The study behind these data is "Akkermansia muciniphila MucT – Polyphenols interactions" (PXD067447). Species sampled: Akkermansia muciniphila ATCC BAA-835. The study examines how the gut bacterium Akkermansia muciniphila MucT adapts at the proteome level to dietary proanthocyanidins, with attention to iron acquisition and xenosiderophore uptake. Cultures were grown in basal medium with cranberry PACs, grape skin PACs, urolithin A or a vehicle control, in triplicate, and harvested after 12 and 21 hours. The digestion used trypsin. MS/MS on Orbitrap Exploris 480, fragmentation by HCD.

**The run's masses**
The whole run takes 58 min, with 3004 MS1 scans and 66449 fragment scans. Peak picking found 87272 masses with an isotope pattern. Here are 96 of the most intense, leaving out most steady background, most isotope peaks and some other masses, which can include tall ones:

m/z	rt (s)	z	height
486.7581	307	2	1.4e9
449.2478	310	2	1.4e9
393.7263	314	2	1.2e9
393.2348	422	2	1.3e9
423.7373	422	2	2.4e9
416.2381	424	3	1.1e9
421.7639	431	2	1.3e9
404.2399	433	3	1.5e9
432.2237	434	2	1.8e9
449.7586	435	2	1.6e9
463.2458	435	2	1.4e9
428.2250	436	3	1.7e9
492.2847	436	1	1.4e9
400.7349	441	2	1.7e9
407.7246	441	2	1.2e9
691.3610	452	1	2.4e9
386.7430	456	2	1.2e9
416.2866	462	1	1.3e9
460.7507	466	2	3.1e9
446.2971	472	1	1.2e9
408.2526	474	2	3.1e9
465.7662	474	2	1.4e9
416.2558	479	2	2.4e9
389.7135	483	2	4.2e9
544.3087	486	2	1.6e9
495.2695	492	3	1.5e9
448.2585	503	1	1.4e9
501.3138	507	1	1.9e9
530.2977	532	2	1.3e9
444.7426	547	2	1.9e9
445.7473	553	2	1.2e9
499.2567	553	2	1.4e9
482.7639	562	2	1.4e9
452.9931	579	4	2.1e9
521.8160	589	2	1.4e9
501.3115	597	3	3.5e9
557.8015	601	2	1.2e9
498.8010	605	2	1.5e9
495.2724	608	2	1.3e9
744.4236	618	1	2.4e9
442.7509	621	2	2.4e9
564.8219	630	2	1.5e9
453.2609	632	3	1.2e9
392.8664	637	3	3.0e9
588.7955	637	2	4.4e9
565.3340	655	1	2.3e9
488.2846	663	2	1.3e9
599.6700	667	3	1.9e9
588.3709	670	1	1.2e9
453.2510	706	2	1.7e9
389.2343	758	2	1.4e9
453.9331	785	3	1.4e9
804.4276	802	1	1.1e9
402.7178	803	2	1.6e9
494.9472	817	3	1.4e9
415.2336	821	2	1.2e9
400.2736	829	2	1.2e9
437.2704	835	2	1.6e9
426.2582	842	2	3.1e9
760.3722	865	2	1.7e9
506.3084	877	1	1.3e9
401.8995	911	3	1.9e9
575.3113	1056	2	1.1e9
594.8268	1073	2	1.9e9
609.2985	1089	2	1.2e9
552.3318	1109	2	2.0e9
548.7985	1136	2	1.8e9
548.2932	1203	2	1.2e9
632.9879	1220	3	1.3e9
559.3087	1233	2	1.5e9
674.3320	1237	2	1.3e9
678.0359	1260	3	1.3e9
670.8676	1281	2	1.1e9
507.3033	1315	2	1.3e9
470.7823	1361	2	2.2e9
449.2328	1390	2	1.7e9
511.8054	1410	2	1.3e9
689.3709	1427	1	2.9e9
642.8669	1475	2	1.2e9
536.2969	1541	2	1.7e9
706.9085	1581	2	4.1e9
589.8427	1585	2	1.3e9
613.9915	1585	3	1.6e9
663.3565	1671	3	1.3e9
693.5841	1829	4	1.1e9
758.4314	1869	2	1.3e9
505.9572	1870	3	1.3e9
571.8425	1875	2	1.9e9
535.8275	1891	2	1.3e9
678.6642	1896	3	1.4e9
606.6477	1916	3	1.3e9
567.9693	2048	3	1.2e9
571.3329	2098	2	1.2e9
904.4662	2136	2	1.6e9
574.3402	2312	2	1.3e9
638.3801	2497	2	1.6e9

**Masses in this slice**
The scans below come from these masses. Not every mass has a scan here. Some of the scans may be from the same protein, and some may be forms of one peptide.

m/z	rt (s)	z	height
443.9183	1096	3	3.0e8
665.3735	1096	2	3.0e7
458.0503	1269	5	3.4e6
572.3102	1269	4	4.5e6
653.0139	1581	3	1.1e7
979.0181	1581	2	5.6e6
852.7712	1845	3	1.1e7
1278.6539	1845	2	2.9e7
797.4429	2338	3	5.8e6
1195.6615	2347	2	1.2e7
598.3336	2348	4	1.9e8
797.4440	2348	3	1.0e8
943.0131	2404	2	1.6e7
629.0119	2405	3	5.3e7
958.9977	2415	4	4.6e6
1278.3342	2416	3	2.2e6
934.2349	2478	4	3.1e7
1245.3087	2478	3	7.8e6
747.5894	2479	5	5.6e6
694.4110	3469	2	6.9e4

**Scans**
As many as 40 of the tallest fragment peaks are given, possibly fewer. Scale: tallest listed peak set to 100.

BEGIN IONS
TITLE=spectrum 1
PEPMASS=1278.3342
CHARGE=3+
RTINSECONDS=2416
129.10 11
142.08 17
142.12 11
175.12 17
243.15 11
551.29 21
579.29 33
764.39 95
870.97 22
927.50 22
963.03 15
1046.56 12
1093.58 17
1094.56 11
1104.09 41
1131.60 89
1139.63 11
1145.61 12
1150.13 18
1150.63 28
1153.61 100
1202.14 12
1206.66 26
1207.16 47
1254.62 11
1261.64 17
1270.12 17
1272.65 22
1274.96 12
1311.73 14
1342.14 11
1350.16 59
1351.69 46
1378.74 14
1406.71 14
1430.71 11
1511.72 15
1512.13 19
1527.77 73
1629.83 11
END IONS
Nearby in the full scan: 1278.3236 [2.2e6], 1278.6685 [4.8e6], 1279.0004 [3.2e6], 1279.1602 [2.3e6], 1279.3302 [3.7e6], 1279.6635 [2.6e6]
Interpretation: LVNKSGKEQDIVLNMFKFDVPPSDPGTSLVSLSDR, about even
Source protein: Hyalurononglucosaminidase (Amuc_0052, B2ULA9), if the peptide is right
Peak assignments: y1+ +R at 175.12, y11+ at 1131.60, y14+ +PSD at 1430.71, y15+ +P at 1527.77, y15++ at 764.39, y23++ at 1261.64, b12+ at 1311.73, b18++ at 1046.56, b19++ +D at 1104.09, b20++ +V at 1153.61, b21++ +P at 1202.14, b24++ +PSD at 1351.69, precursor-NH3+++ at 1272.65, int NK at 243.15

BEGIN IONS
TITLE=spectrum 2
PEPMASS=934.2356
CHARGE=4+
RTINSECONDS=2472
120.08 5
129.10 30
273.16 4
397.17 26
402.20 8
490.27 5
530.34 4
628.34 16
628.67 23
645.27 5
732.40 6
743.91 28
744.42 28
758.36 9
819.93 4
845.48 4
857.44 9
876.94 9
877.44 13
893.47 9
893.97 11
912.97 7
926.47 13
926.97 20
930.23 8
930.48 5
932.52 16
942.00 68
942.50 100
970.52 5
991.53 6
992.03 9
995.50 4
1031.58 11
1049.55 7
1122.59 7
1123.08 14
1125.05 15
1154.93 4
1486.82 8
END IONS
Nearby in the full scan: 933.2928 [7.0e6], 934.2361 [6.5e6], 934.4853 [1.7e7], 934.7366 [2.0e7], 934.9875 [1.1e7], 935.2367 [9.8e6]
Interpretation: SGKEQDIVLNMFKFDVPPSDPGTSLVSLSDRNLK, highly likely
Source protein: Hyalurononglucosaminidase (Amuc_0052, B2ULA9)
Peak assignments: y4+ at 530.34, y6+ +SD at 732.40, y7+ +L at 845.48, y8+ +S at 932.52, y9+ +V at 1031.58, y14+ at 1486.82, y14++ at 743.91, y17++ +PSD at 893.47, y18++ +P at 942.00, y18+++ at 628.34, y19++ +V at 991.53, y21++ +FD at 1122.59, b3+ +SGK at 273.16, b4+ +E at 402.20, b7+ +QDI at 758.36, b8+ +V at 857.44, b9+ +L at 970.52, b15++ at 876.94, b16++ +V at 926.47, y1-H2O+ at 129.10, int PPSD at 397.17, int KFDV at 490.27, immonium F at 120.08, y18+++ isotope at 628.67, y14++ isotope at 744.42, b15++ isotope at 877.44, y17++ isotope at 893.97, b16++ isotope at 926.97, y18++ isotope at 942.50, y19++ isotope at 992.03

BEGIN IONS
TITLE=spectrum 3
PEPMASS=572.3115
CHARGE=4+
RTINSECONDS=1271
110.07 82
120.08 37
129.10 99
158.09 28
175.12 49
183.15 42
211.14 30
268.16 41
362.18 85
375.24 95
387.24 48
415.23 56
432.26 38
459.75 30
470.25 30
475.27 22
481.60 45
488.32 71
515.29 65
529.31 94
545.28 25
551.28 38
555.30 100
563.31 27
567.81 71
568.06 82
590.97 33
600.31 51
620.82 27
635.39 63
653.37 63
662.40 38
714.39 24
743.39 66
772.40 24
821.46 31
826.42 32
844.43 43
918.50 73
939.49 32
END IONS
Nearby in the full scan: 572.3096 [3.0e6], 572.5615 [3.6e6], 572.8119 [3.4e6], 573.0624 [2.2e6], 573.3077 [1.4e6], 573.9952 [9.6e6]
Interpretation: INRVMETHKMKPGEFISLR, almost certain
Source protein: Hyalurononglucosaminidase (Amuc_0052, B2ULA9)
Peak assignments: y1+ +R at 175.12, y3+ +SL at 375.24, y4+ +I at 488.32, y5+ +F at 635.39, y7+ +GE at 821.46, y8+ +P at 918.50, y8++ at 459.75, y11++ +KMK at 653.37, y12+++ +H at 481.60, y13+++ +T at 515.29, b6+ at 743.39, b7+ +T at 844.43, b9++ +HK at 555.30, b10++ +M at 620.82, b14++ at 826.42, b14+++ at 551.28, b15+++ +F at 600.31, y1-NH3+ at 158.09, precursor-H2O++++ at 567.81, precursor-NH3++++ at 568.06, immonium H at 110.07, immonium F at 120.08

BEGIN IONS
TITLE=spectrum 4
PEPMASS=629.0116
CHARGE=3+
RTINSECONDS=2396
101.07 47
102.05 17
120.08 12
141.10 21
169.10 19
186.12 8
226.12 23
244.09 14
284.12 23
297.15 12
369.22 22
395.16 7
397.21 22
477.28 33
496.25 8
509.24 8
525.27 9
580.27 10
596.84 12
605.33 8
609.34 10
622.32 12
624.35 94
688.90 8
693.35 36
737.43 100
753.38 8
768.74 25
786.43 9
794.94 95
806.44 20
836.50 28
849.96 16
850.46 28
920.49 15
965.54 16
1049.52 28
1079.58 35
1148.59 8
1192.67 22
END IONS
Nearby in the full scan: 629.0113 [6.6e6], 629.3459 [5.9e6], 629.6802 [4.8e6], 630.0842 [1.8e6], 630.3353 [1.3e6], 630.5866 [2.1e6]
Interpretation: APQPDAIINEVIFSSRK, highly likely
Source protein: Hyalurononglucosaminidase (Amuc_0052, B2ULA9)
Peak assignments: y4+ at 477.28, y5+ +F at 624.35, y6+ +I at 737.43, y6++ at 369.22, y7+ +V at 836.50, y8+ +E at 965.54, y9+ +N at 1079.58, y10+ +I at 1192.67, y10++ at 596.84, y12++ +AI at 688.90, y14++ +PD at 794.94, y16+++ +PQ at 605.33, b2+ +AP at 169.10, b3+ +Q at 297.15, b5+ +PD at 509.24, b6+ +A at 580.27, b7+ +I at 693.35, b8+ +I at 806.44, b9+ +N at 920.49, b10+ +E at 1049.52, b11+ +V at 1148.59, y14-NH3++ at 786.43, y15-H2O++ at 849.96, y15-NH3++ at 850.46, a2+ at 141.10, int PQ at 226.12, int NE at 244.09, int PDA at 284.12, int PDAI at 397.21, int PQPDAI at 622.32, immonium Q at 101.07, immonium E at 102.05, immonium F at 120.08

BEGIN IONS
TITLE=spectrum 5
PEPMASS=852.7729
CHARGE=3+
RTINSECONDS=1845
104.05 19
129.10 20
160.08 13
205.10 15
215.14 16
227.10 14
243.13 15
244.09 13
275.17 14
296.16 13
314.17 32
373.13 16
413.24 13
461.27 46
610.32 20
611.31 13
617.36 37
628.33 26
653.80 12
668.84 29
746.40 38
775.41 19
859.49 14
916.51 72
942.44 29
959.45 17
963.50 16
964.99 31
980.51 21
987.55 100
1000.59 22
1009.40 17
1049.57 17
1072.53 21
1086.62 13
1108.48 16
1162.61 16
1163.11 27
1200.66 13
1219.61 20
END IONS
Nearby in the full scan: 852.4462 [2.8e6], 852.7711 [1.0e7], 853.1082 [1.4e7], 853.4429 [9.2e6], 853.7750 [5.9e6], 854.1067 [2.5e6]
Interpretation: EIAVNTPPSAMASSNVAGLEGVSVQK, more likely than not / EIAVNTPPSAM[+15.9949]AASNVAGLEGVSVQK, less likely
Source protein: Hyalurononglucosaminidase (Amuc_0052, B2ULA9), if the peptide is right
Peak assignments (best match): y2+ +QK at 275.17, y4+ +SV at 461.27, y6+ +GV at 617.36, y7+ +E at 746.40, y8+ +L at 859.49, y9+ +G at 916.51, y10+ +A at 987.55, y11+ +V at 1086.62, y12+ +N at 1200.66, y20++ at 964.99, y22++ +NT at 1072.53, b2+ +EI at 243.13, b3+ +A at 314.17, b4+ +V at 413.24, b6+ +NT at 628.33, b10+ at 980.51, y1-H2O+ at 129.10, b3-H2O+ at 296.16, b6-H2O+ at 610.32, a2+ at 215.14, immonium M at 104.05

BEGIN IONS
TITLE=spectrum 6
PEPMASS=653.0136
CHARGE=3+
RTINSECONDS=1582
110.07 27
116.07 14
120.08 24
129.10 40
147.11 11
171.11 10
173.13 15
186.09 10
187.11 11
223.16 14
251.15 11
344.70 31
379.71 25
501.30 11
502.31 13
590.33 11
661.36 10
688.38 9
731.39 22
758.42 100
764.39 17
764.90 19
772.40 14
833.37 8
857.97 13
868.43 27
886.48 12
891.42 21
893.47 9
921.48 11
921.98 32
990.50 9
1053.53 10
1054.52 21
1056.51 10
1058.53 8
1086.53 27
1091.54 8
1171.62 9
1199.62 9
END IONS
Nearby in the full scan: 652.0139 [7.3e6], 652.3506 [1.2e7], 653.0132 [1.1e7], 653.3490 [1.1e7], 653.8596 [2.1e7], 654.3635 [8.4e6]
Interpretation: RNAGPGVSEFAIPAGTSAVR, highly likely
Source protein: Hyalurononglucosaminidase (Amuc_0052, B2ULA9)
Peak assignments: y6+ at 590.33, y7+ +A at 661.36, y8+ +P at 758.42, y8++ at 379.71, y15++ at 731.39, b9+ at 868.43, b11+ +FA at 1086.53, b12+ +I at 1199.62, a12+ at 1171.62, immonium F at 120.08

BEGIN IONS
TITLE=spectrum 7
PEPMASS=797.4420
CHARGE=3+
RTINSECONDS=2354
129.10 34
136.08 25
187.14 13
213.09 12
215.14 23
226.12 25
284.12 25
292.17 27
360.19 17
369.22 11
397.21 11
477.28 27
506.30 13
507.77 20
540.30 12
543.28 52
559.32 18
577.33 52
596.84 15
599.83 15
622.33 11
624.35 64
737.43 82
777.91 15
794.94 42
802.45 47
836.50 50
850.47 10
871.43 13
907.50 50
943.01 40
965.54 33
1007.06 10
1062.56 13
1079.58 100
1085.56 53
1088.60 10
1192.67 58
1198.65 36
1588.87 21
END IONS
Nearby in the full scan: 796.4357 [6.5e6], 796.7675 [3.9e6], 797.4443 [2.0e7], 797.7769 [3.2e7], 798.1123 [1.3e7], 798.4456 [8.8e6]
Against scan 4, this peptide measures about 505.29 Da heavier. The peaks in common include that scan's y6+, y6++, y7+, y8+, y9+, y10+, y10++ and y14++. Moved by the same mass: scan 4's b3+ to 802.45 (b7+ here), b6+ to 1085.56 (b10+ here), b7+ to 1198.65 (b11+ here).
Interpretation: LTYKAPQPDAIINEVIFSSRK, almost certain
Source protein: Hyalurononglucosaminidase (Amuc_0052, B2ULA9)
Peak assignments: y4+ at 477.28, y5+ +F at 624.35, y6+ +I at 737.43, y6++ at 369.22, y7+ +V at 836.50, y8+ +E at 965.54, y9+ +N at 1079.58, y9++ at 540.30, y10+ +I at 1192.67, y10++ at 596.84, y14+ at 1588.87, y14++ at 794.94, y16++ +PQ at 907.50, y17++ +A at 943.01, y18++ +K at 1007.06, b2+ +LT at 215.14, b4+ +YK at 506.30, b5+ +A at 577.33, b7+ +PQ at 802.45, b9++ +PD at 507.77, b10+ +A at 1085.56, b10++ at 543.28, b11+ +I at 1198.65, b11++ at 599.83, b14++ +INE at 777.91, y1-H2O+ at 129.10, y9-NH3+ at 1062.56, b3-H2O+ at 360.19, b5-H2O+ at 559.32, a2+ at 187.14, int PD at 213.09, int PQ at 226.12, int PDA at 284.12, int YK at 292.17, int PDAI at 397.21, immonium Y at 136.08

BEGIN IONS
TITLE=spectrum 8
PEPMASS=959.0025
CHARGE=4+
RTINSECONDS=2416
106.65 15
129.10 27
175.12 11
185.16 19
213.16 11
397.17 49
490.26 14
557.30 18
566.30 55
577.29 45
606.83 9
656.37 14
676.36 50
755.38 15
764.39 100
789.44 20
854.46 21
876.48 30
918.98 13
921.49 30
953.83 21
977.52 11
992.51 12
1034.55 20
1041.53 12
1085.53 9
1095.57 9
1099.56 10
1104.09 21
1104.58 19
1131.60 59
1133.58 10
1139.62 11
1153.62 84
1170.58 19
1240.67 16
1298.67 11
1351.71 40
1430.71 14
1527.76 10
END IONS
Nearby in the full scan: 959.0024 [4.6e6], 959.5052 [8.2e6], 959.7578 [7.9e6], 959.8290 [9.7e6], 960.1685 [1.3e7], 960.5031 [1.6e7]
Interpretation: LVNKSGKEQDIVLNMFKFDVPPSDPGTSLVSLSDR, almost certain
Source protein: Hyalurononglucosaminidase (Amuc_0052, B2ULA9)
Peak assignments: y1+ +R at 175.12, y4+ +LSD at 490.26, y5+ +S at 577.29, y6+ +V at 676.36, y7+ +L at 789.44, y8+ +S at 876.48, y9+ +T at 977.52, y10+ +G at 1034.55, y11+ +P at 1131.60, y11++ at 566.30, y14+ +PSD at 1430.71, y15+ +P at 1527.76, y15++ at 764.39, b2+ +LV at 213.16, b10+ at 1099.56, b11++ +I at 606.83, b12++ +V at 656.37, b15+++ +LNM at 557.30, b20++ at 1153.62, b24++ at 1351.71, y15-H2O++ at 755.38, b19-NH3++ at 1095.57, a2+ at 185.16, int PPSD at 397.17

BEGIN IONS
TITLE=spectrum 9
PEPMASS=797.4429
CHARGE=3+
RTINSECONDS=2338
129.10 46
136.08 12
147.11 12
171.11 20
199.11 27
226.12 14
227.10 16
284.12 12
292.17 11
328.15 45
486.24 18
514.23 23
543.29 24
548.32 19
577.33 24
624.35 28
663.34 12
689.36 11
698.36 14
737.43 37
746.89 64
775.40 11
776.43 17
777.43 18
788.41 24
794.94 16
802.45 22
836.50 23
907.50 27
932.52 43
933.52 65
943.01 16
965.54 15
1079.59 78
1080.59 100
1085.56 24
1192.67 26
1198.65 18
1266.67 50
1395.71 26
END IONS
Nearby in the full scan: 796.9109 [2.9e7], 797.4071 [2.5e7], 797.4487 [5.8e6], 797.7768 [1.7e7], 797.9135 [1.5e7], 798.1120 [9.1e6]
The same precursor as scan 7 and at about the same time. Shared peaks include that scan's y6+, y7+, y8+, y9+, y10+, y14++, y16++ and y17++.
Interpretation: LTYKAPQPDAIINEVIFSSRK, almost certain
Source protein: Hyalurononglucosaminidase (Amuc_0052, B2ULA9)
Peak assignments: y1+ +K at 147.11, y5+ at 624.35, y6+ +I at 737.43, y7+ +V at 836.50, y8+ +E at 965.54, y9+ +N at 1079.59, y10+ +I at 1192.67, y14++ at 794.94, y16++ +PQ at 907.50, y17++ +A at 943.01, b5+ at 577.33, b7+ +PQ at 802.45, b10+ +PDA at 1085.56, b10++ at 543.29, b11+ +I at 1198.65, y1-H2O+ at 129.10, int PDA at 284.12, immonium Y at 136.08, y9+ isotope at 1080.59
Apparently also in the isolation window: TPEWFGVIDSWKK/2 at m/z 796.91, with b2+ at 199.11, b3+ at 328.15, b4+ at 514.23, y4+ at 548.32, y5+ at 663.34, y6+ at 776.43, y8+ at 932.52

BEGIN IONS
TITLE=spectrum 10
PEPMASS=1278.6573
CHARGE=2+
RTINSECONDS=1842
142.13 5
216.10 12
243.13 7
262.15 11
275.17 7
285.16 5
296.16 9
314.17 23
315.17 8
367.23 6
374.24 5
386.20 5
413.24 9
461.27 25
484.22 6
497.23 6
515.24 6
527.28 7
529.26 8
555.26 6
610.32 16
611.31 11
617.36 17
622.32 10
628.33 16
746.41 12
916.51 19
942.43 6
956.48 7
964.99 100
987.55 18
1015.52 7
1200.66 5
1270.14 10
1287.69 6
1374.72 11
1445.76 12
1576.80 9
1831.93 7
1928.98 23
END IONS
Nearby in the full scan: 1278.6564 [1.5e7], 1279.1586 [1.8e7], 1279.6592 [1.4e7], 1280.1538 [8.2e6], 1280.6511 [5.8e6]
Interpretation: EIAVNTPPSAMASSNVAGLEGVSVQK, almost certain
Source protein: Hyalurononglucosaminidase (Amuc_0052, B2ULA9)
Peak assignments: y2+ +QK at 275.17, y3+ +V at 374.24, y4+ +S at 461.27, y6+ +GV at 617.36, y7+ +E at 746.41, y9+ +GL at 916.51, y10+ +A at 987.55, y12+ +NV at 1200.66, y13+ +S at 1287.69, y14+ +S at 1374.72, y15+ +A at 1445.76, y16+ +M at 1576.80, y19+ +PSA at 1831.93, y20+ +P at 1928.98, y20++ at 964.99, y21++ +T at 1015.52, b2+ +EI at 243.13, b3+ +A at 314.17, b4+ +V at 413.24, b5+ +N at 527.28, b6+ +T at 628.33, y20-NH3++ at 956.48, b3-H2O+ at 296.16, b6-H2O+ at 610.32, precursor-NH3++ at 1270.14, int NT at 216.10, int AVN at 285.16, int VNT at 315.17, int AVNT at 386.20, int PPSAM at 484.22, int PPSAMA at 555.26

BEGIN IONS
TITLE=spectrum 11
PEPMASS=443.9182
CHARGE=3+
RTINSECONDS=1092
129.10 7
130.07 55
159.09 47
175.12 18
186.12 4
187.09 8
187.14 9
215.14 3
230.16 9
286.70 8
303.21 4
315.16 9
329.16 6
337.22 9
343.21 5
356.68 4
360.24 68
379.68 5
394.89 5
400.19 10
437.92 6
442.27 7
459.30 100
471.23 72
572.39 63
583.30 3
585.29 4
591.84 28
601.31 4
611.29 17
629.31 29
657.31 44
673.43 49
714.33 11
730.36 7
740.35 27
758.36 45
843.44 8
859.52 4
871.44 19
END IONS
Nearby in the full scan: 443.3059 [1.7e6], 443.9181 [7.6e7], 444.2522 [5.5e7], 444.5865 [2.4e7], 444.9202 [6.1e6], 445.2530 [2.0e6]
Interpretation: RGEGAWTLVGKR, almost certain
Source protein: Hyalurononglucosaminidase (Amuc_0052, B2ULA9)
Peak assignments: y1+ +R at 175.12, y2+ +K at 303.21, y3+ +G at 360.24, y4+ +V at 459.30, y4++ at 230.16, y5+ +L at 572.39, y5++ at 286.70, y6+ +T at 673.43, y6++ at 337.22, y7+ +W at 859.52, b4+ at 400.19, b5+ +A at 471.23, b6+ +W at 657.31, b6++ at 329.16, b7+ +T at 758.36, b7++ at 379.68, b8+ +L at 871.44, y3-NH3+ at 343.21, y4-NH3+ at 442.27, b7-H2O+ at 740.35, a7+ at 730.36, a8+ at 843.44, precursor-H2O+++ at 437.92, int GK at 186.12, int TL-CO at 187.14, int TL at 215.14, immonium W at 159.09

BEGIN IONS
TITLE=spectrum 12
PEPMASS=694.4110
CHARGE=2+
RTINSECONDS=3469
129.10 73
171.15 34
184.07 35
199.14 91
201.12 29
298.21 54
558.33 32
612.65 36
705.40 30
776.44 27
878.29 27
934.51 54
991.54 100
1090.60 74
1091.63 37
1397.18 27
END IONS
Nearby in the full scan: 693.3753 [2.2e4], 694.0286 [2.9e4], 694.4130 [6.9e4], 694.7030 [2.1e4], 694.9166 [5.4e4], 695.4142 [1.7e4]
Interpretation: VVVVGSAAFAIQAR, highly likely
Source protein: Hyalurononglucosaminidase (Amuc_0052, B2ULA9)
Peak assignments: y5+ at 558.33, y7+ +AF at 776.44, y9+ +SA at 934.51, y10+ +G at 991.54, y11+ +V at 1090.60, b2+ +VV at 199.14, b3+ +V at 298.21, a2+ at 171.15

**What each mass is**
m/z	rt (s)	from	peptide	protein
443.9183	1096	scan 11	RGEGAWTLVGKR	Hyalurononglucosaminidase (B2ULA9)
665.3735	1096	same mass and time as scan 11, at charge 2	RGEGAWTLVGKR	Hyalurononglucosaminidase (B2ULA9)
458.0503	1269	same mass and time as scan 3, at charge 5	INRVMETHKMKPGEFISLR	Hyalurononglucosaminidase (B2ULA9)
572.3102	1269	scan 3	INRVMETHKMKPGEFISLR	Hyalurononglucosaminidase (B2ULA9)
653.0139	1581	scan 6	RNAGPGVSEFAIPAGTSAVR	Hyalurononglucosaminidase (B2ULA9)
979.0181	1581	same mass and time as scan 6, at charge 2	RNAGPGVSEFAIPAGTSAVR	Hyalurononglucosaminidase (B2ULA9)
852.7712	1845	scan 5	EIAVNTPPSAMASSNVAGLEGVSVQK (uncertain)	Hyalurononglucosaminidase (B2ULA9), if the peptide is right
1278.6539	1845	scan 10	EIAVNTPPSAMASSNVAGLEGVSVQK	Hyalurononglucosaminidase (B2ULA9)
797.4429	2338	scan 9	LTYKAPQPDAIINEVIFSSRK	Hyalurononglucosaminidase (B2ULA9)
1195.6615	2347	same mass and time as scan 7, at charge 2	LTYKAPQPDAIINEVIFSSRK	Hyalurononglucosaminidase (B2ULA9)
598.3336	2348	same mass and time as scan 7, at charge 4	LTYKAPQPDAIINEVIFSSRK	Hyalurononglucosaminidase (B2ULA9)
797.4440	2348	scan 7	LTYKAPQPDAIINEVIFSSRK	Hyalurononglucosaminidase (B2ULA9)
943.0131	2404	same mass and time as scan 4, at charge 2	APQPDAIINEVIFSSRK	Hyalurononglucosaminidase (B2ULA9)
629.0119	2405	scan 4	APQPDAIINEVIFSSRK	Hyalurononglucosaminidase (B2ULA9)
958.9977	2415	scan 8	LVNKSGKEQDIVLNMFKFDVPPSDPGTSLVSLSDR	Hyalurononglucosaminidase (B2ULA9)
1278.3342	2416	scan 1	LVNKSGKEQDIVLNMFKFDVPPSDPGTSLVSLSDR (uncertain)	Hyalurononglucosaminidase (B2ULA9), if the peptide is right
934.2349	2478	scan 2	SGKEQDIVLNMFKFDVPPSDPGTSLVSLSDRNLK	Hyalurononglucosaminidase (B2ULA9)
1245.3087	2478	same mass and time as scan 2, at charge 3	SGKEQDIVLNMFKFDVPPSDPGTSLVSLSDRNLK	Hyalurononglucosaminidase (B2ULA9)
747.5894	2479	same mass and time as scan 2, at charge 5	SGKEQDIVLNMFKFDVPPSDPGTSLVSLSDRNLK	Hyalurononglucosaminidase (B2ULA9)
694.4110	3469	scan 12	VVVVGSAAFAIQAR	Hyalurononglucosaminidase (B2ULA9)

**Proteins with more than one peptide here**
- Scans 2, 3, 4, 6, 7, 8, 9, 10, 11 and 12: 9 peptides of Hyalurononglucosaminidase (Amuc_0052, B2ULA9). These scans cover residues 714-739, 746-764, 827-864 and 888-953 of its 953 residues. Scans 1 and 5 may belong here too.